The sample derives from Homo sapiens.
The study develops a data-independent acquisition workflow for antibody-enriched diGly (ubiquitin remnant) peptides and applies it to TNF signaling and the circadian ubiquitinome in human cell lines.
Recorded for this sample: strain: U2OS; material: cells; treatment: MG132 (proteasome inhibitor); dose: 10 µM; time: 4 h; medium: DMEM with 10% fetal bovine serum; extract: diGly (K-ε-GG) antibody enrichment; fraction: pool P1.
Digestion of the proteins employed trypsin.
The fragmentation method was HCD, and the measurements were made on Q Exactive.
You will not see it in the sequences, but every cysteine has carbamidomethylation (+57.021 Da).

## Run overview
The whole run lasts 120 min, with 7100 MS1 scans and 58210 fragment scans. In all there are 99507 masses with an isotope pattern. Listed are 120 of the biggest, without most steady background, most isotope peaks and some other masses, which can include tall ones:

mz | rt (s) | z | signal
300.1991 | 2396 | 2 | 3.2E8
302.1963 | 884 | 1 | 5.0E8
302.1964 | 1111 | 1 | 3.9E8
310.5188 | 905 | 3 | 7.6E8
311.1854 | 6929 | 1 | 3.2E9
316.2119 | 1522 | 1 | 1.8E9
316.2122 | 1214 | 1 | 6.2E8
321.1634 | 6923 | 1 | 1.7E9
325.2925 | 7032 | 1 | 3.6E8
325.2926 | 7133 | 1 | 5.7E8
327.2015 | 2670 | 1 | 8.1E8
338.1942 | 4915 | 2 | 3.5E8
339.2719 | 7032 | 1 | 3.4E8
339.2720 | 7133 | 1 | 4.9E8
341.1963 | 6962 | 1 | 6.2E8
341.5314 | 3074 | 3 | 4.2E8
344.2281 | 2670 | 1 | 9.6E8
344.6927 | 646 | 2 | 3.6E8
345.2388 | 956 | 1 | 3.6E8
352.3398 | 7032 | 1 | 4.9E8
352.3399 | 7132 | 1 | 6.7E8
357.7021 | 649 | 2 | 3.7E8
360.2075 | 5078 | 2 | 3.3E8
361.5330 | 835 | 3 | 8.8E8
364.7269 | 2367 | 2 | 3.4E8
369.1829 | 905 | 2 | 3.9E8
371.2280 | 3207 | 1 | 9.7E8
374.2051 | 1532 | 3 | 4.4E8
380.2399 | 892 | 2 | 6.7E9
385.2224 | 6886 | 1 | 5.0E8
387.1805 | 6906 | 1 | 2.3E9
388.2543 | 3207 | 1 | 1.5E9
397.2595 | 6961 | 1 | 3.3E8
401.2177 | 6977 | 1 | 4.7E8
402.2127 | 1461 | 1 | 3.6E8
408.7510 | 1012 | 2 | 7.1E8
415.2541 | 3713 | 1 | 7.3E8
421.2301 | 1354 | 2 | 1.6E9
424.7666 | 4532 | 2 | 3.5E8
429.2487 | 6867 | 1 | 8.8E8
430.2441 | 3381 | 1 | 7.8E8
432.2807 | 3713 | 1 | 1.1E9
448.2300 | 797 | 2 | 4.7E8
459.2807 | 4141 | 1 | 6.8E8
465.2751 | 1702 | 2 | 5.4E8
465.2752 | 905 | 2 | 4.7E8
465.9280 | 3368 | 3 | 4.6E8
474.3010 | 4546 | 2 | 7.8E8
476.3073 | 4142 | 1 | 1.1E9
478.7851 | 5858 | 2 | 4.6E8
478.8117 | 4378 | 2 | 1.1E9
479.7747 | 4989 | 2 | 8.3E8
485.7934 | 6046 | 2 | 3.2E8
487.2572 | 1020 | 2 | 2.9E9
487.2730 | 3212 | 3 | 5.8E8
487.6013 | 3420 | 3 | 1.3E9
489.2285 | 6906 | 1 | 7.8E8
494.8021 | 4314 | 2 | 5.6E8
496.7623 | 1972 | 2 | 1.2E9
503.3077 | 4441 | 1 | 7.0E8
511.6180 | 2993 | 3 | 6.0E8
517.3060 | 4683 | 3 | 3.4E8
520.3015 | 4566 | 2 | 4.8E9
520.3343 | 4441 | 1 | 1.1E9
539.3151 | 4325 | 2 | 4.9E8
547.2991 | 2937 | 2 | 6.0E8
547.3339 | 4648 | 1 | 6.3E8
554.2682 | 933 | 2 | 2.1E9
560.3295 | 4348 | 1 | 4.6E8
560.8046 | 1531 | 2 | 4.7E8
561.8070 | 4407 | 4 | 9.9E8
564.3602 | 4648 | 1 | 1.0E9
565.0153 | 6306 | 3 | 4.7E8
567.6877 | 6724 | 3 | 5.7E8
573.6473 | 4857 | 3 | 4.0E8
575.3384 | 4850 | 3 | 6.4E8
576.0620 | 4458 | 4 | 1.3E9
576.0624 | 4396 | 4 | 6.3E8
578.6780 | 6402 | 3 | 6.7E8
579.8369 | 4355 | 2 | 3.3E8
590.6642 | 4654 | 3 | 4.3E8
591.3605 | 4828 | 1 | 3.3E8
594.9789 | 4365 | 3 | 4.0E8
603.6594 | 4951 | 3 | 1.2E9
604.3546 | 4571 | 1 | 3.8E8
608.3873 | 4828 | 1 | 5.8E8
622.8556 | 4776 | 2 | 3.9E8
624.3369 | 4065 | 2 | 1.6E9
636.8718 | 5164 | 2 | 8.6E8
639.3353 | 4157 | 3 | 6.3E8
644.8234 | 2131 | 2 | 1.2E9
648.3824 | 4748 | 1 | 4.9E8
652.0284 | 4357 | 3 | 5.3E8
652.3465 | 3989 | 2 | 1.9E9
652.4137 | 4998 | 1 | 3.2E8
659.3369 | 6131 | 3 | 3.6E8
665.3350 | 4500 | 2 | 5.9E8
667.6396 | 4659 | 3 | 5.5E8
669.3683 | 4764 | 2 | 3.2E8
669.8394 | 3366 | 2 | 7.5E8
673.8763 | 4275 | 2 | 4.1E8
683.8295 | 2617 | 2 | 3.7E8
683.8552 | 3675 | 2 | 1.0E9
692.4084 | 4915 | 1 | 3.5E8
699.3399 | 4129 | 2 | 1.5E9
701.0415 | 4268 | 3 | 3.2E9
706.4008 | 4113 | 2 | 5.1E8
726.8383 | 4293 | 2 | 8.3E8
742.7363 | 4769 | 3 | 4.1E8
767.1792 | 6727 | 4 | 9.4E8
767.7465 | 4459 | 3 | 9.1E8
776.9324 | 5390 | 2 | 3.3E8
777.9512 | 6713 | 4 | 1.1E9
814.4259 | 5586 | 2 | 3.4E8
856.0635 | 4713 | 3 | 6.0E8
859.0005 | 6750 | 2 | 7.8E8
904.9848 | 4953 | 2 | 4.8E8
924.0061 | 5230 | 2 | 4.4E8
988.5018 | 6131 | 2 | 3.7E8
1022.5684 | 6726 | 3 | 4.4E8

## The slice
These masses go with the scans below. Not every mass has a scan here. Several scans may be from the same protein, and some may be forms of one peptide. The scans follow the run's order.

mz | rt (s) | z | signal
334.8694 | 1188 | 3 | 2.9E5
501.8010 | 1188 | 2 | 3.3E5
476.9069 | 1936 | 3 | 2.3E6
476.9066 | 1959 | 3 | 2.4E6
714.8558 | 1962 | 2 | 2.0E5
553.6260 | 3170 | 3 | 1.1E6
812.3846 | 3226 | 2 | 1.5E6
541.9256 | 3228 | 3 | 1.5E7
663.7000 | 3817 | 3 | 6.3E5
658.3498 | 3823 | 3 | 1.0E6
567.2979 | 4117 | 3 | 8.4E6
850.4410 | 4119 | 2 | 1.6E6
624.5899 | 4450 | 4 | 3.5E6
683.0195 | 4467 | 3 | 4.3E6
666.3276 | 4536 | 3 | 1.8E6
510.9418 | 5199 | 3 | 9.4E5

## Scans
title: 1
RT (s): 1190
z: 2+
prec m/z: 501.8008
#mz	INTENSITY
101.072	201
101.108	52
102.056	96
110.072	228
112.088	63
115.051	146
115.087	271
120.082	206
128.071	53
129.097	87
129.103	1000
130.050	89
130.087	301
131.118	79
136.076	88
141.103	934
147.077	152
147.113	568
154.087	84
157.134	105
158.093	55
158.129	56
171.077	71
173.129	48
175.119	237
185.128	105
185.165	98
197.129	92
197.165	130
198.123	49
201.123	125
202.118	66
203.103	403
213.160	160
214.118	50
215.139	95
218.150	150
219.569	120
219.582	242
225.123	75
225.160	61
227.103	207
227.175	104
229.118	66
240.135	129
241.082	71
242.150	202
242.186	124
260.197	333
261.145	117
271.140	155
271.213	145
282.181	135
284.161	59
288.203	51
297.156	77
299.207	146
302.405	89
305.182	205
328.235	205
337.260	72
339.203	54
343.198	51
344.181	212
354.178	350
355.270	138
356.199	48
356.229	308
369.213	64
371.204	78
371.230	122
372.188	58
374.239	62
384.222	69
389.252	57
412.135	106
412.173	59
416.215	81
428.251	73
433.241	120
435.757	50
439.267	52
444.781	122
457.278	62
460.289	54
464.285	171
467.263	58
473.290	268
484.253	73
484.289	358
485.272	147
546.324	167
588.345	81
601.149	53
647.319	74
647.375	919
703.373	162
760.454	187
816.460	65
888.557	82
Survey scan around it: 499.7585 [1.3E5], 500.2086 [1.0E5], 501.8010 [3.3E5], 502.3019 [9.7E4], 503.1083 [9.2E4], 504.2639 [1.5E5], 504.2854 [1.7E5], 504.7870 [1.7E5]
Top hit: K[+114.0429]LTLQSAK
Posterior probability: 0.99
Close rivals: none found
Assigned peaks: 101.072: imm(Q); 101.108: imm(K); 129.103: y1-18; 130.087: y1-17; 147.113: y1; 201.123: y2-17; 218.150: y2; 305.182: y3; 328.235: a2; 339.203: b2-17; 343.198: internal TLQ; 356.229: b2; 384.222: b6-18^2; 416.215: y4-17; 433.241: y4; 439.267: b3-18; 457.278: b3; 546.324: y5; 647.375: y6; 760.454: y7

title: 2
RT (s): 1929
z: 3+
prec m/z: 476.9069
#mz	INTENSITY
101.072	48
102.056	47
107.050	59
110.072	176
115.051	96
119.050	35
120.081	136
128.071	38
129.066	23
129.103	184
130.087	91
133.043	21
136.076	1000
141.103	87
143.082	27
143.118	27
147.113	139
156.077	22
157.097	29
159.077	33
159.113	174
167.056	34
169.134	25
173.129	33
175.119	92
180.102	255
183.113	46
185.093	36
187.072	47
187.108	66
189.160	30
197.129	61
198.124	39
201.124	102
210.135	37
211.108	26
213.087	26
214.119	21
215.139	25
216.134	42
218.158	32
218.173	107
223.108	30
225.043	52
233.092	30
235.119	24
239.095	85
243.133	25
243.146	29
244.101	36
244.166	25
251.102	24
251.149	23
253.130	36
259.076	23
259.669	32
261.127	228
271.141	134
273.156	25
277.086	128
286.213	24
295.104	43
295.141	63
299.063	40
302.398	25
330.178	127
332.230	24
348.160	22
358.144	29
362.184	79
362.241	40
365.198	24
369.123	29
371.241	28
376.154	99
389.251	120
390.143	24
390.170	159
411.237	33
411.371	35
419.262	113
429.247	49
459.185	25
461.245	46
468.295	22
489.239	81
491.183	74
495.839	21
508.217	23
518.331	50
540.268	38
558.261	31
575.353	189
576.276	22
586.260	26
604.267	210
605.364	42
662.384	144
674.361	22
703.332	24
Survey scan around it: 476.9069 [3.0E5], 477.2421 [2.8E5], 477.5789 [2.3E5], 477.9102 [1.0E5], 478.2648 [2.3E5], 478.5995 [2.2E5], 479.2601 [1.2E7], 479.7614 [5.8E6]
Top hit: IM[+15.9949]EVDYSVSK[+114.0429]K
Posterior probability: 0.99
Close rivals: none found
Assigned peaks: 102.056: imm(E); 129.103: y1-18; 130.087: y1-17; 136.076: imm(Y); 147.113: y1; 197.129: b2-64; 261.127: b2; 358.144: internal M[+15.9949]EV-18; 371.241: y2-18; 376.154: internal M[+15.9949]EV; 389.251: y2; 390.170: b3; 411.237: internal VSK[+114.0429]-18; 429.247: internal VSK[+114.0429]; 461.245: a4; 489.239: b4; 491.183: internal M[+15.9949]EVD; 540.268: b5-64; 575.353: y4; 586.260: b5-18; 604.267: b5; 662.384: y5; 703.332: b6-64

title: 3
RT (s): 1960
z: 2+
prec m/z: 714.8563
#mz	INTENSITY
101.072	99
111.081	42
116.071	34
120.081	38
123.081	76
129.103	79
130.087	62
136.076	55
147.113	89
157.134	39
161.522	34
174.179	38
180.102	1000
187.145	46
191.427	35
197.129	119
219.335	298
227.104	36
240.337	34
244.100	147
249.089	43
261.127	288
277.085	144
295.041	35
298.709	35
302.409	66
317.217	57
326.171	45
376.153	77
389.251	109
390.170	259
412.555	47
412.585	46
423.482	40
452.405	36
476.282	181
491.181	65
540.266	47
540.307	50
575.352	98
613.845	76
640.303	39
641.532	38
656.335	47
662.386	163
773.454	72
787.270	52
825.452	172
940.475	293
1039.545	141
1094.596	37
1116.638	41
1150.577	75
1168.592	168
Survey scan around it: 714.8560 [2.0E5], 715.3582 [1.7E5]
The same neutral mass as scan 2, in a different charge state. Recurring here: that scan's b2, b3, y1, y2, y4 and y5.
Top hit: IM[+15.9949]EVDYSVSK[+114.0429]K
Posterior probability: 0.99
Close rivals: none found
Assigned peaks: 129.103: y1-18; 130.087: y1-17; 136.076: imm(Y); 147.113: y1; 197.129: b2-64; 261.127: b2; 326.171: b3-64; 376.153: internal M[+15.9949]EV; 389.251: y2; 390.170: b3; 476.282: y3; 491.181: internal M[+15.9949]EVD; 540.266: b5-64; 575.352: y4; 662.386: y5; 825.452: y6; 940.475: y7; 1039.545: y8; 1150.577: y9-18; 1168.592: y9

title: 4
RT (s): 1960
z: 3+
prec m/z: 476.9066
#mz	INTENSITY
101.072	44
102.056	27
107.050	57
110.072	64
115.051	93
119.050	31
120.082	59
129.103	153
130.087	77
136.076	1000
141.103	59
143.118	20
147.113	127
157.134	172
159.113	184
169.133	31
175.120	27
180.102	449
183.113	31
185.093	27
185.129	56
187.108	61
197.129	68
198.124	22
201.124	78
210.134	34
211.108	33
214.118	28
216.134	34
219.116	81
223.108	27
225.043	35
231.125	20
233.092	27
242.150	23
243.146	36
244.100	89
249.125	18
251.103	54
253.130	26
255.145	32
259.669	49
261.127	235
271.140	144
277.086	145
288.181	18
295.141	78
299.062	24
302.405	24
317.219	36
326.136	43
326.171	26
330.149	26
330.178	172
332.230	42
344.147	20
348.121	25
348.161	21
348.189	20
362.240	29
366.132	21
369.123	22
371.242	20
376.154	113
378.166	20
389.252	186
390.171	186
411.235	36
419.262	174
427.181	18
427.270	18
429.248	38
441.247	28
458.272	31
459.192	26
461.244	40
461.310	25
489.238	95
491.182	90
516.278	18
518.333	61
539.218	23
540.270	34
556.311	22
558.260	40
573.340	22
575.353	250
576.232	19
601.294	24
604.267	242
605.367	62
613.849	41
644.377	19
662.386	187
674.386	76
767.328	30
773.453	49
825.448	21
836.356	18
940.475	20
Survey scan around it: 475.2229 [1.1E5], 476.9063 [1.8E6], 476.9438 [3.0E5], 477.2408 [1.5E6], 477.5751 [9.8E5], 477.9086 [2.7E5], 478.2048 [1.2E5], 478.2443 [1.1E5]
Same neutral mass as scan 3, in a different charge state and at about the same time. Recurring here: that scan's b2, b3, y1, y2, y4, y5, y6 and y7.
Top hit: IM[+15.9949]EVDYSVSK[+114.0429]K
Posterior probability: 0.99
Close rivals: none found
Assigned peaks: 102.056: imm(E); 129.103: y1-18; 130.087: y1-17; 136.076: imm(Y); 147.113: y1; 197.129: b2-64; 261.127: b2; 288.181: y4^2; 326.136: internal EVD-18; 326.171: b3-64; 344.147: internal EVD; 348.121: internal DYS-18; 366.132: internal DYS; 371.242: y2-18; 376.154: internal M[+15.9949]EV; 378.166: internal VDY; 389.252: y2; 390.171: b3; 411.235: internal VSK[+114.0429]-18; 429.248: internal VSK[+114.0429]; 458.272: y3-18; 461.244: a4; 489.238: b4; 491.182: internal M[+15.9949]EVD; 516.278: internal SVSK[+114.0429]; 540.270: b5-64; 575.353: y4; 604.267: b5; 644.377: y5-18; 662.386: y5; 767.328: b6; 825.448: y6; 836.356: b7-18; 940.475: y7

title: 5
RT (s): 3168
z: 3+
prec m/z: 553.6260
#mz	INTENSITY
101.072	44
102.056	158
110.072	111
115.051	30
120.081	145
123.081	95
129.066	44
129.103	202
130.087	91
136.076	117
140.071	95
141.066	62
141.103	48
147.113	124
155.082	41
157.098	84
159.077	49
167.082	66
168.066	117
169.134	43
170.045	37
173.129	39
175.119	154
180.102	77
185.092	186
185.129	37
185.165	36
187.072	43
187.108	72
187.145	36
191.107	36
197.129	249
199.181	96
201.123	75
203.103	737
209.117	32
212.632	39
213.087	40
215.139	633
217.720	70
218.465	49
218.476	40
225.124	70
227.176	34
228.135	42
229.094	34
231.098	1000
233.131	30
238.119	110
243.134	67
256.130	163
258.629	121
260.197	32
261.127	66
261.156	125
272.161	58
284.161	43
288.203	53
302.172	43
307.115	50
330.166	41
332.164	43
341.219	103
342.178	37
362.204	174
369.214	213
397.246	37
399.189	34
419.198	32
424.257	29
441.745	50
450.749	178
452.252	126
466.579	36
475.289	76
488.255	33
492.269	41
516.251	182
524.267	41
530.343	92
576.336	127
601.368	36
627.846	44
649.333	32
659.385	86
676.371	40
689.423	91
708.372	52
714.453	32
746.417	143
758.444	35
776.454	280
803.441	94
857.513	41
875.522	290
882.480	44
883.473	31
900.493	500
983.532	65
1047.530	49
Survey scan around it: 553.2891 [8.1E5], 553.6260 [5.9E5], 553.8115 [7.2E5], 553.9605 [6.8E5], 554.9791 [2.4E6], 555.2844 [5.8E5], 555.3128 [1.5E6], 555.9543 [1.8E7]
Top hit: ELPSAIM[+15.9949]PGSEK[+114.0429]IR at M+1
Posterior probability: 0.99
Close rivals: none found
Assigned peaks: 102.056: a1; 175.119: y1; 215.139: a2; 225.124: b2-18; 238.119: internal PSA-18; 243.134: b2; 256.130: internal PSA; 272.161: internal SAI; 288.203: y2; 332.164: internal AIM[+15.9949]; 369.214: internal LPSA; 419.198: internal SAIM[+15.9949]; 441.745: y7-18^2; 450.749: y7^2; 492.269: y8-64^2; 516.251: internal PSAIM[+15.9949]; 524.267: y8^2; 530.343: y3; 659.385: y4; 676.371: y12-64^2; 708.372: y12^2; 746.417: y5; 803.441: y6; 882.480: y7-18; 883.473: y7-17; 900.493: y7; 983.532: y8-64; 1047.530: y8

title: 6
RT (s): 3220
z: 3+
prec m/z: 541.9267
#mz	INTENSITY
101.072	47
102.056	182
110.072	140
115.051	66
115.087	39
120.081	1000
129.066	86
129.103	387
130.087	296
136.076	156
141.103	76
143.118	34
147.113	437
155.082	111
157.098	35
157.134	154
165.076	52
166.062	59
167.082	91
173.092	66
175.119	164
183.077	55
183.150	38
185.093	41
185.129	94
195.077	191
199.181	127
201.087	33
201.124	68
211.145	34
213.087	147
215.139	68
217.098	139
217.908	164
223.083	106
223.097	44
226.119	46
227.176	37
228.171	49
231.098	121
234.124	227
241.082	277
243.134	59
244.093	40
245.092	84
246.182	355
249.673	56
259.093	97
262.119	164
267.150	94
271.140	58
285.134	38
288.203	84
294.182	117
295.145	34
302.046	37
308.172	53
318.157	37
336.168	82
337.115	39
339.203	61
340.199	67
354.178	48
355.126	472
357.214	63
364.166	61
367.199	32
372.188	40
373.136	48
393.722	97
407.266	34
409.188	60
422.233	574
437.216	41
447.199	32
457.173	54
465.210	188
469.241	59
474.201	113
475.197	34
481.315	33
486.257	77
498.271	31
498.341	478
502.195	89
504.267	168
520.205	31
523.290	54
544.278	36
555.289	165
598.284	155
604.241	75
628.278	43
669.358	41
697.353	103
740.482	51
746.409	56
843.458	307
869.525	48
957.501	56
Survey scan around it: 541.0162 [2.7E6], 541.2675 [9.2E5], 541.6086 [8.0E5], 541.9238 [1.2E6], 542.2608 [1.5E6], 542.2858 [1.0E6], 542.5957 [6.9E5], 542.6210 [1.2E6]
Top hit: EENFFNPK[+114.0429]EEVK
Posterior probability: 0.99
Close rivals: none found
Assigned peaks: 102.056: a1; 120.081: imm(F); 129.103: y1-18; 130.087: y1-17; 147.113: y1; 228.171: y2-18; 231.098: a2; 234.124: internal NF-28; 241.082: b2-18; 244.093: internal EN; 246.182: y2; 259.093: b2; 262.119: internal NF; 267.150: internal FF-28; 295.145: internal FF; 340.199: internal PK[+114.0429]; 354.178: internal K[+114.0429]E-18; 355.126: b3-18; 357.214: y3-18; 372.188: internal K[+114.0429]E; 373.136: b3; 409.188: internal NFF; 422.233: y6^2; 469.241: internal PK[+114.0429]E; 486.257: y4-18; 502.195: b4-18; 504.267: y4; 520.205: b4; 544.278: y8-17^2; 598.284: internal PK[+114.0429]EE; 697.353: internal PK[+114.0429]EEV; 746.409: y5; 843.458: y6; 957.501: y7

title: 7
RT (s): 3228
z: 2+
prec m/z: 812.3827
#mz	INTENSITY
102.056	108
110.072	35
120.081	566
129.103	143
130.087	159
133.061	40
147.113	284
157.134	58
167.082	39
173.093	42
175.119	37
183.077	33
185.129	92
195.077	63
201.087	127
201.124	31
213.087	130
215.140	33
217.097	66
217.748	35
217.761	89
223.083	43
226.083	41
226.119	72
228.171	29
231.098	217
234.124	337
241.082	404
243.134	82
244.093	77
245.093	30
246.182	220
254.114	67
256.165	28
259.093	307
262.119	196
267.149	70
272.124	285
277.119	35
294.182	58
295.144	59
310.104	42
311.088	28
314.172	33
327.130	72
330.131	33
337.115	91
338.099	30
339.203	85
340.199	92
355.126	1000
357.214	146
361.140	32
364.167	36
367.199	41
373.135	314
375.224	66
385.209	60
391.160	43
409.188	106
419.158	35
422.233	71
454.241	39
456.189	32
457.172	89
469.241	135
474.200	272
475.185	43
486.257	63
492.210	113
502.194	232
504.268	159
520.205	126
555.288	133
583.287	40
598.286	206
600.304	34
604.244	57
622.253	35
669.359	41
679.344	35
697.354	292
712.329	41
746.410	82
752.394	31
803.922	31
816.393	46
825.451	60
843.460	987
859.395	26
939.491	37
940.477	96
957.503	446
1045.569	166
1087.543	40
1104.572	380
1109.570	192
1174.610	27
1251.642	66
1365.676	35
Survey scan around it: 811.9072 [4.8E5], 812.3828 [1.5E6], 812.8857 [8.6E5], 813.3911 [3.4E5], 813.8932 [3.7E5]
The same neutral mass as scan 6, in a different charge state and at about the same time. Shared peaks include scan 6's b4, y1, y2, y4, y5, y6, y6^2 and y7.
Top hit: EENFFNPK[+114.0429]EEVK
Posterior probability: 0.90
Close rivals: none found
Assigned peaks: 102.056: a1; 120.081: imm(F); 129.103: y1-18; 130.087: y1-17; 147.113: y1; 226.083: internal EN-18; 228.171: y2-18; 231.098: a2; 234.124: internal NF-28; 241.082: b2-18; 244.093: internal EN; 246.182: y2; 259.093: b2; 262.119: internal NF; 267.149: internal FF-28; 295.144: internal FF; 340.199: internal PK[+114.0429]; 355.126: b3-18; 357.214: y3-18; 373.135: b3; 375.224: y3; 391.160: internal ENF; 409.188: internal NFF; 422.233: y6^2; 454.241: internal NPK[+114.0429]; 469.241: internal PK[+114.0429]E; 486.257: y4-18; 492.210: a4; 502.194: b4-18; 504.268: y4; 520.205: b4; 583.287: internal NPK[+114.0429]E; 598.286: internal PK[+114.0429]EE; 600.304: internal K[+114.0429]EEV; 697.354: internal PK[+114.0429]EEV; 746.410: y5; 825.451: y6-18; 843.460: y6; 939.491: y7-18; 940.477: y7-17; 957.503: y7; 1087.543: y8-17; 1104.572: y8; 1251.642: y9; 1365.676: y10

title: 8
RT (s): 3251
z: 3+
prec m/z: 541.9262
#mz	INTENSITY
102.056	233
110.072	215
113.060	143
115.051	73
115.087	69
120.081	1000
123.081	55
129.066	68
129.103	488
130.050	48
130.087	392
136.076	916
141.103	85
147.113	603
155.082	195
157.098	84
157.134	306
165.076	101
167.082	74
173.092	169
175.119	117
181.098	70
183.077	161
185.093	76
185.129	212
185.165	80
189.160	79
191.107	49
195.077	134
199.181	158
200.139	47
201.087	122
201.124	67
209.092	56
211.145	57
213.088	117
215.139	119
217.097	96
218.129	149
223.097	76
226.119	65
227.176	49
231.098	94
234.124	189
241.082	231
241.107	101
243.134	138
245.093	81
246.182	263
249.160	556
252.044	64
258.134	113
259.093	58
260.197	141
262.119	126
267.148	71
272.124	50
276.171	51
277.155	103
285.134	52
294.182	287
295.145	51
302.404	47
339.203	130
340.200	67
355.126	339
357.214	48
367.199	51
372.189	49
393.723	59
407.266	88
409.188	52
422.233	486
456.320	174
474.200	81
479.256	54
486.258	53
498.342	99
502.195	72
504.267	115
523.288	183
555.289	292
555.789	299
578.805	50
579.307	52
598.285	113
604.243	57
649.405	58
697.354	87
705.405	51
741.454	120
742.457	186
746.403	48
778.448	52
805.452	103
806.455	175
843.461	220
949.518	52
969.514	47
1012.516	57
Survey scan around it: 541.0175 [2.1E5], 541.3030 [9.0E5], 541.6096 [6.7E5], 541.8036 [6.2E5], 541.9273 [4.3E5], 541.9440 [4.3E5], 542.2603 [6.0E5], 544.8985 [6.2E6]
Same precursor as scan 6. Shared peaks include scan 6's b2, y1, y2, y4, y5, y6 and y6^2.
Top hit: EENFFNPK[+114.0429]EEVK
Posterior probability: 0.99
Close rivals: none found
Assigned peaks: 102.056: a1; 120.081: imm(F); 129.103: y1-18; 130.087: y1-17; 147.113: y1; 231.098: a2; 241.082: b2-18; 246.182: y2; 259.093: b2; 355.126: b3-18; 357.214: y3-18; 409.188: internal NFF; 422.233: y6^2; 479.256: y7^2; 486.258: y4-18; 502.195: b4-18; 504.267: y4; 598.285: internal PK[+114.0429]EE; 697.354: internal PK[+114.0429]EEV; 746.403: y5; 843.461: y6

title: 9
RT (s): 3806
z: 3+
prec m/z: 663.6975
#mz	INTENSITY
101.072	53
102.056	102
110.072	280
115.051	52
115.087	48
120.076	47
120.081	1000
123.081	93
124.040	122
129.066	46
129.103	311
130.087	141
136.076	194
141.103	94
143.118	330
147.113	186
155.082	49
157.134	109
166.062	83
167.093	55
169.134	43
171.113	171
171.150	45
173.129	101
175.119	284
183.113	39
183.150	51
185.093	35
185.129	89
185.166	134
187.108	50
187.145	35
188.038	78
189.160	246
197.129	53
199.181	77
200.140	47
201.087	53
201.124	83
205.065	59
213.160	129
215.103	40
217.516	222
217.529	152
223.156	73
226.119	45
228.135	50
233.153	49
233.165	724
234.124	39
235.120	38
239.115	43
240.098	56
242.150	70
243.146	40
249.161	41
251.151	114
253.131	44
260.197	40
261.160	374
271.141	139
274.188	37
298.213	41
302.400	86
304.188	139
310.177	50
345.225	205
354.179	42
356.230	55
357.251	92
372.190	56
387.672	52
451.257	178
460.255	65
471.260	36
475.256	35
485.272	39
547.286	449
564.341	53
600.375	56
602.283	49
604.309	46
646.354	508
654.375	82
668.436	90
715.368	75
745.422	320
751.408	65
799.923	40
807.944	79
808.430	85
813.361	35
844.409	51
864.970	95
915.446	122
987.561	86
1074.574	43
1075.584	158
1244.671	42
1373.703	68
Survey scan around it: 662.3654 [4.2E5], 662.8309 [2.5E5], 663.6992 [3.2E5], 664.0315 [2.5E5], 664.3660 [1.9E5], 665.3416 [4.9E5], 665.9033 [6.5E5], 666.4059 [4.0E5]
Top hit: FLLK[+114.0429]EQEK[+114.0429]VVSDAVR
Posterior probability: 0.85
Close rivals: none found
Assigned peaks: 101.072: imm(Q); 102.056: imm(E); 120.081: imm(F); 175.119: y1; 233.165: a2; 243.146: b2-18; 261.160: b2; 274.188: y2; 345.225: y3; 356.230: b3-18; 460.255: y4; 471.260: internal EK[+114.0429]V; 485.272: internal LK[+114.0429]E; 547.286: y5; 646.354: y6; 745.422: b5; 808.430: y12^2; 864.970: y13^2; 987.561: y8; 1244.671: b8; 1373.703: y11

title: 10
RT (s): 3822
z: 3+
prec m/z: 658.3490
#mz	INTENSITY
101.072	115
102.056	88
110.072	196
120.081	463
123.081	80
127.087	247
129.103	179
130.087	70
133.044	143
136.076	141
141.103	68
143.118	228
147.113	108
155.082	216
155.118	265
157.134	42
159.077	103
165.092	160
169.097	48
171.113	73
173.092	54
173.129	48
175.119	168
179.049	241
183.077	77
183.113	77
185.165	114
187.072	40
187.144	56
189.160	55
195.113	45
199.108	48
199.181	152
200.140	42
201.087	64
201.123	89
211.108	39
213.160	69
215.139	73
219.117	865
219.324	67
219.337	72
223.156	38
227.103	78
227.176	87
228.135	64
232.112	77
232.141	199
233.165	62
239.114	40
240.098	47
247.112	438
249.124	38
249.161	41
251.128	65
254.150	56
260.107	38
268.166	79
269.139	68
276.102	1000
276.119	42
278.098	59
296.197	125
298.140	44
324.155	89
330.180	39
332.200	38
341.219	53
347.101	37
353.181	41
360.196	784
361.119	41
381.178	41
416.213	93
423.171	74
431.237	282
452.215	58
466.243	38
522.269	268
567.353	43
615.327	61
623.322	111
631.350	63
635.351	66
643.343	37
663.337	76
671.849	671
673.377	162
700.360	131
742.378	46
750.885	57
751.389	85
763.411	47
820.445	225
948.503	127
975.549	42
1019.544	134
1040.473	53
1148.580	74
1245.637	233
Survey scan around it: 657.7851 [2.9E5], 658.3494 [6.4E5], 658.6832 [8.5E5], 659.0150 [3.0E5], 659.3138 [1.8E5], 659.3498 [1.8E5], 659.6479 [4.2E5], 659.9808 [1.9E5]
Top hit: M[+15.9949]VIITGPPEAQFK[+114.0429]AQGR
Posterior probability: 0.99
Close rivals: none found
Assigned peaks: 101.072: imm(Q); 102.056: imm(E); 120.081: imm(F); 127.087: internal GP-28; 155.082: internal GP; 159.077: internal TG; 173.092: internal EA-28; 175.119: y1; 183.077: internal EA-18; 183.113: b2-64; 185.165: internal VI-28; 187.144: internal IT-28; 195.113: internal PP; 199.108: internal PE-28; 199.181: internal II-28; 201.087: internal EA; 213.160: internal VI; 215.139: internal IT; 219.117: a2; 227.103: internal PE; 227.176: internal II; 232.141: y2; 247.112: b2; 296.197: b3-64; 298.140: internal PEA; 324.155: internal PPE; 332.200: a3; 353.181: internal TGPP; 360.196: b3; 381.178: internal GPPE; 431.237: y4; 466.243: y7-17^2; 567.353: b6-64; 623.322: y10^2; 631.350: b6; 663.337: y11-17^2; 671.849: y11^2; 673.377: y5; 700.360: y12^2; 742.378: y13-17^2; 750.885: y13^2; 751.389: y13^2+i; 820.445: y6; 948.503: y7; 1019.544: y8; 1148.580: y9; 1245.637: y10

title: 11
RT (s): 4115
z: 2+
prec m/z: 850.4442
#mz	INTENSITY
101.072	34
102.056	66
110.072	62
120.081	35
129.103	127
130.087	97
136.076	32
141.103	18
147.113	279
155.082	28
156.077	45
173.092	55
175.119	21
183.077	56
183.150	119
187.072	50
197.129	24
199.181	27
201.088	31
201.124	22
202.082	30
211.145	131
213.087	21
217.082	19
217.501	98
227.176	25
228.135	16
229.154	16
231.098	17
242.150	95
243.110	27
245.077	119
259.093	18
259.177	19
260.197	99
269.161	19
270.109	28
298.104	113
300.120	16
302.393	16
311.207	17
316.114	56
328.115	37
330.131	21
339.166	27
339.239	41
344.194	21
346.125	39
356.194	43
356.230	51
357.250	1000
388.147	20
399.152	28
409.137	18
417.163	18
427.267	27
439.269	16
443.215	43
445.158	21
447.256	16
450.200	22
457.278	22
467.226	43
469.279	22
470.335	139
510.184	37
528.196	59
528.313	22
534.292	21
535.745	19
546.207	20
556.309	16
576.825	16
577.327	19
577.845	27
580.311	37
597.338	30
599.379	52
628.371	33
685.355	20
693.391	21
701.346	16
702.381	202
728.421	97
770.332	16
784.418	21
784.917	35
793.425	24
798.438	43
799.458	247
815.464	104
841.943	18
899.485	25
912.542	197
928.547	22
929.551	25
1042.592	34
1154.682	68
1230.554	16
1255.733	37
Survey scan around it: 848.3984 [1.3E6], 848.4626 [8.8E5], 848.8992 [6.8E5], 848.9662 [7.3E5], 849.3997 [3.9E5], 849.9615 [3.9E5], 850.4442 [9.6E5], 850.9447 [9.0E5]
Top hit: EADETK[+114.0429]LAEEIPLK
Posterior probability: 0.99
Close rivals: none found
Assigned peaks: 102.056: a1; 129.103: y1-18; 130.087: y1-17; 147.113: y1; 173.092: a2; 183.077: b2-18; 183.150: internal IP-28; 187.072: internal AD; 201.088: b2; 211.145: internal IP; 213.087: internal ET-18; 217.082: internal DE-28; 231.098: internal ET; 245.077: internal DE; 259.093: internal EE; 260.197: y2; 298.104: b3-18; 316.114: b3; 328.115: internal DET-18; 330.131: internal AEE; 339.239: y3-18; 344.194: internal TK[+114.0429]; 346.125: internal DET; 356.230: internal K[+114.0429]L; 357.250: y3; 417.163: a4; 427.267: internal K[+114.0429]LA; 439.269: internal TK[+114.0429]L-18; 443.215: internal LAEE; 445.158: b4; 457.278: internal TK[+114.0429]L; 470.335: y4; 528.196: b5-18; 528.313: internal TK[+114.0429]LA; 546.207: b5; 556.309: internal K[+114.0429]LAE; 577.845: y9^2; 599.379: y5; 628.371: y10^2; 728.421: y6; 770.332: b6-18; 799.458: y7; 912.542: y8; 1154.682: y9; 1230.554: b10; 1255.733: y10

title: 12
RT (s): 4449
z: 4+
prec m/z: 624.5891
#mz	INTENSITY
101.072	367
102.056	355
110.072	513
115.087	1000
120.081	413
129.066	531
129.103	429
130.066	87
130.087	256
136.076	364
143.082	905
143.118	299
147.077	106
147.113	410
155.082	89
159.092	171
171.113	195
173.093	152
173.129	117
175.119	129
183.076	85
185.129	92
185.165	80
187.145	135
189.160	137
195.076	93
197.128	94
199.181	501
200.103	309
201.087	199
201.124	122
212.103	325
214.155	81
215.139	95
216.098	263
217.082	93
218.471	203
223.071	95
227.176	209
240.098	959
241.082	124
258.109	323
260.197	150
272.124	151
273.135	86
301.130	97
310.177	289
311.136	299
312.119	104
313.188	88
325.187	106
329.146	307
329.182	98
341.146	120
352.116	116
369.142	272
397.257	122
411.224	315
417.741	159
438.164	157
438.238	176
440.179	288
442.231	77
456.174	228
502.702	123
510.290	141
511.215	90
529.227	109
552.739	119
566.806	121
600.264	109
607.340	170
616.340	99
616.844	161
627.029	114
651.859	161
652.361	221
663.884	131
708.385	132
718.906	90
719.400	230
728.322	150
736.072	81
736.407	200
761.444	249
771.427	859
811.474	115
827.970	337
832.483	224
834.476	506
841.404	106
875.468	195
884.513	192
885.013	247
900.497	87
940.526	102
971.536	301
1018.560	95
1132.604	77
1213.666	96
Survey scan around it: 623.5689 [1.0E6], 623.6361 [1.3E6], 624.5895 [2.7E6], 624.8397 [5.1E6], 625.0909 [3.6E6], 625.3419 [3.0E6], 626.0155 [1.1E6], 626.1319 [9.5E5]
Top hit: AAEQEAQLLSQLK[+114.0429]HPNIVTYK
Posterior probability: 0.99
Close rivals: none found
Assigned peaks: 101.072: imm(Q); 102.056: imm(E); 110.072: imm(H); 115.087: a2; 129.103: y1-18; 130.087: y1-17; 136.076: imm(Y); 143.082: b2; 147.077: y2-17^2; 147.113: y1; 272.124: b3; 310.177: y2; 311.136: internal AEQ-18; 313.188: internal AQL; 325.187: internal PNI; 329.146: internal AEQ; 329.182: internal LSQ; 411.224: y3; 417.741: y7^2; 442.231: internal EAQL; 510.290: y4; 511.215: b5-18; 529.227: b5; 600.264: b6; 607.340: y9^2; 663.884: y10^2; 718.906: y11-18^2; 728.322: b7; 771.427: y12^2; 827.970: y13^2; 834.476: y7; 841.404: b8; 884.513: y14^2; 885.013: y14^2+i; 971.536: y8; 1213.666: y9

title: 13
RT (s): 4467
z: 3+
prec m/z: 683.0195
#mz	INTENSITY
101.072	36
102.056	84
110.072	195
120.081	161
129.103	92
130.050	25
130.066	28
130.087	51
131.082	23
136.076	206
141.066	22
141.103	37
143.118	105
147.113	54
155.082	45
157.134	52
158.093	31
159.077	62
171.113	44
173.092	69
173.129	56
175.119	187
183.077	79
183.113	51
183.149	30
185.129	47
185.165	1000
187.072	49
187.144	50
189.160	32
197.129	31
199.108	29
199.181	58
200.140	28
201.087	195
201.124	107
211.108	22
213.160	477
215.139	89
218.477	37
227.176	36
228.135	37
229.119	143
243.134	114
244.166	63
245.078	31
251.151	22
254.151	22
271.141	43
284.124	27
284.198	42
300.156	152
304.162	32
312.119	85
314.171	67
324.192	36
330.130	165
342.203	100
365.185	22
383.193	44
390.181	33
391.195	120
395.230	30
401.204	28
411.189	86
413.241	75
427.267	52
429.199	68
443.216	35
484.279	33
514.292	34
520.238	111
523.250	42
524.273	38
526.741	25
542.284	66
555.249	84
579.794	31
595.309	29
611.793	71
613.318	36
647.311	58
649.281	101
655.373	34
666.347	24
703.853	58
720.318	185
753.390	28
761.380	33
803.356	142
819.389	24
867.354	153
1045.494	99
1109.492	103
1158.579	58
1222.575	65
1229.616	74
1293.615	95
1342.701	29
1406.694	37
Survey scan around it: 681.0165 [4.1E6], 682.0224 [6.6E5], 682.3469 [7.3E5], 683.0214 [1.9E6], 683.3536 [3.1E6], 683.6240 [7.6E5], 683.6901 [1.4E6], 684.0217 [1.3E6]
Top hit: VLEAEVLALK[+114.0429]M[+15.9949]AEESER
Posterior probability: 0.99
Close rivals: none found
Assigned peaks: 102.056: imm(E); 157.134: internal LA-28; 158.093: y1-17; 173.092: internal EA-28; 175.119: y1; 183.077: internal EA-18; 185.129: internal LA; 185.165: a2; 201.087: internal EA; 201.124: internal EV-28; 211.108: internal EV-18; 213.160: b2; 215.139: internal LE-28; 229.119: internal EV; 243.134: internal LE; 284.198: internal VLA; 300.156: internal AEV; 304.162: y2; 312.119: internal EAE-18; 314.171: internal LEA; 324.192: b3-18; 330.130: internal EAE; 342.203: b3; 390.181: internal K[+114.0429]M[+15.9949]; 391.195: y3; 395.230: b4-18; 413.241: b4; 427.267: internal ALK[+114.0429]; 429.199: internal EAEV; 443.216: internal LEAE; 514.292: a5; 520.238: y4; 523.250: y8-64^2; 524.273: b5-18; 542.284: b5; 555.249: y8^2; 579.794: y9-64^2; 611.793: y9^2; 647.311: y10^2; 649.281: y5; 703.853: y11^2; 720.318: y6; 753.390: y12^2; 803.356: y7-64; 867.354: y7; 1045.494: y8-64; 1109.492: y8; 1158.579: y9-64; 1222.575: y9; 1229.616: y10-64; 1293.615: y10; 1342.701: y11-64; 1406.694: y11

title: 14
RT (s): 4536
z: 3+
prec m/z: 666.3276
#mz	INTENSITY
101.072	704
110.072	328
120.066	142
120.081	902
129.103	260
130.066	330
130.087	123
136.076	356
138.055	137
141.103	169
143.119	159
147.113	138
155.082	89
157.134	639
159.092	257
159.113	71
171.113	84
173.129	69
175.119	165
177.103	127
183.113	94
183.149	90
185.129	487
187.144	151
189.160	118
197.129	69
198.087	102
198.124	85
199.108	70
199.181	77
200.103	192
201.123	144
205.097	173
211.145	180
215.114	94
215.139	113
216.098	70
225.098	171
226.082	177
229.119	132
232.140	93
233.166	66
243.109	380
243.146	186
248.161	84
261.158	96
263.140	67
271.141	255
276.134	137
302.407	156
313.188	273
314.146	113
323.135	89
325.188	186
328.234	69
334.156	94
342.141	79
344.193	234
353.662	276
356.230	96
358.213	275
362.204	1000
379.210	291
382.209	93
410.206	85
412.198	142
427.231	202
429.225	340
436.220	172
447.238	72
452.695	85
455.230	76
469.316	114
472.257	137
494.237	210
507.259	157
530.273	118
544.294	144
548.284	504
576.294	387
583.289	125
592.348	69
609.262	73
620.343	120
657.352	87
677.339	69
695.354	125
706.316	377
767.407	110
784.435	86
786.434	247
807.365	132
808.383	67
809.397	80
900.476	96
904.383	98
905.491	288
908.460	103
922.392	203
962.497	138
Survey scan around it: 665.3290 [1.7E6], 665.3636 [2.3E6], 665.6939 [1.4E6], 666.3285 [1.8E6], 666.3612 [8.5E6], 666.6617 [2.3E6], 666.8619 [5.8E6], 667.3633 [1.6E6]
Top hit: K[+114.0429]LLSSGFDIDTPDDFGR
Posterior probability: 0.99
Close rivals: none found
Assigned peaks: 120.081: imm(F); 175.119: y1; 215.114: y2-17; 232.140: y2; 313.188: b5-18^2; 328.234: a2; 353.662: y6^2; 356.230: b2; 379.210: y3; 452.695: y8-18^2; 469.316: b3; 494.237: y4; 609.262: y5; 706.316: y6; 807.365: y7; 904.383: y8-18; 922.392: y8; 962.497: b8

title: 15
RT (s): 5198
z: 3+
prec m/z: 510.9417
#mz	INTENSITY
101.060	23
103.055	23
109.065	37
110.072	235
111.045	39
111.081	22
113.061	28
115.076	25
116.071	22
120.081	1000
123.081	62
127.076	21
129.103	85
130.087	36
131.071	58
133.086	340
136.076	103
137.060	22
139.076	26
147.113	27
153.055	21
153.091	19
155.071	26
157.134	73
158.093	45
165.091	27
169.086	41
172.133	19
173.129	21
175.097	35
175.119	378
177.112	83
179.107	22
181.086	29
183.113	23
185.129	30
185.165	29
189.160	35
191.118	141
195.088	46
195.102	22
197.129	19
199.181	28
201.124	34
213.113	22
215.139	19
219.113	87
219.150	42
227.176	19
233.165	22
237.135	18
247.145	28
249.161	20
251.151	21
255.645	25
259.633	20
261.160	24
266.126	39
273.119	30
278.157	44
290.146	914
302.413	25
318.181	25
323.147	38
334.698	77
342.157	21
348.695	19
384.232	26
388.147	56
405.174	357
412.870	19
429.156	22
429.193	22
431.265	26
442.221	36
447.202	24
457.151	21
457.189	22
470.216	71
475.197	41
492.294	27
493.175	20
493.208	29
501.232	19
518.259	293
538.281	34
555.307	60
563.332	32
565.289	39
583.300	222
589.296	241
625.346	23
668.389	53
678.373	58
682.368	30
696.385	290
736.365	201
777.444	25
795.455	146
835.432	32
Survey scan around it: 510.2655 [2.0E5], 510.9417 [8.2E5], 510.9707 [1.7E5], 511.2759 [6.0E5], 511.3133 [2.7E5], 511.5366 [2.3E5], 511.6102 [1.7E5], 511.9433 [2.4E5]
Top hit: AGHGFLLVFAIN[+0.9840]DR
Posterior probability: 0.99
Close rivals: none found
Assigned peaks: 110.072: imm(H); 120.081: imm(F); 157.134: internal AI-28; 158.093: y1-17; 175.119: y1; 185.129: internal AI; 191.118: internal FA-28; 195.088: internal GH; 199.181: internal LL-28; 219.113: internal FA; 219.150: internal VF-28; 227.176: internal LL; 233.165: internal FL-28; 247.145: internal VF; 259.633: y4^2; 261.160: internal FL; 266.126: b3; 273.119: y2-17; 290.146: y2; 318.181: internal GFL; 323.147: b4; 342.157: internal HGF; 348.695: b7^2; 388.147: y3-17; 405.174: y3; 431.265: internal GFLL; 442.221: a5; 470.216: b5; 501.232: y4-17; 518.259: y4; 555.307: a6; 565.289: b6-18; 583.300: b6; 589.296: y5; 668.389: a7; 678.373: b7-18; 696.385: b7; 736.365: y6; 777.444: b8-18; 795.455: b8; 835.432: y7

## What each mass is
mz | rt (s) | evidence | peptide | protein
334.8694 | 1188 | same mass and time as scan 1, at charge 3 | K[+114.0429]LTLQSAK | NF2
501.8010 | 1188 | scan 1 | K[+114.0429]LTLQSAK | NF2
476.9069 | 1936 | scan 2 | IM[+15.9949]EVDYSVSK[+114.0429]K | IGF2BP2
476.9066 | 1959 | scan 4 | IM[+15.9949]EVDYSVSK[+114.0429]K | IGF2BP2
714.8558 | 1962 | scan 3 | IM[+15.9949]EVDYSVSK[+114.0429]K | IGF2BP2
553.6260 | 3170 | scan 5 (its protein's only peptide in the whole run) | ELPSAIM[+15.9949]PGSEK[+114.0429]IR at M+1 | NEK4 (rests on one peptide)
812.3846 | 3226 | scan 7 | EENFFNPK[+114.0429]EEVK | IGF2BP2
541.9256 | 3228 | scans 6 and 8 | EENFFNPK[+114.0429]EEVK | IGF2BP2
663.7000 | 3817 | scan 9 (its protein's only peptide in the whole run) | FLLK[+114.0429]EQEK[+114.0429]VVSDAVR | SHOC1 (rests on one peptide)
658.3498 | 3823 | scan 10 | M[+15.9949]VIITGPPEAQFK[+114.0429]AQGR | IGF2BP2 (or a close relative)
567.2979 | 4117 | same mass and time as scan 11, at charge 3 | EADETK[+114.0429]LAEEIPLK | IGF2BP2
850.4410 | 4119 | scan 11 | EADETK[+114.0429]LAEEIPLK | IGF2BP2
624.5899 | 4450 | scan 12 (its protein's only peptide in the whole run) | AAEQEAQLLSQLK[+114.0429]HPNIVTYK | NEK4 (rests on one peptide)
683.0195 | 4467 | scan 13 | VLEAEVLALK[+114.0429]M[+15.9949]AEESER | NF2
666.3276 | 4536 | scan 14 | K[+114.0429]LLSSGFDIDTPDDFGR | ANKRD28
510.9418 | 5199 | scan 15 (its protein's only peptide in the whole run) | AGHGFLLVFAIN[+0.9840]DR | RRAS (rests on one peptide)

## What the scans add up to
- Scans 1 and 13: 2 peptides of Merlin (NF2, P35240). These scans cover residues 430-446 and 579-586 of its 595 residues.
- Scans 2, 3, 4, 6, 7, 8, 10 and 11: 4 peptides of Insulin-like growth factor 2 mRNA-binding protein 2 (IGF2BP2, Q9Y6M1). These scans cover residues 68-78, 265-278, 475-491 and 498-509 of its 599 residues. 1 of the peptides could also come from a close relative.
- Scans 5 and 12: 2 peptides of Serine/threonine-protein kinase Nek4 (NEK4, P51957). These scans cover residues 49-69 and 763-776 of its 841 residues.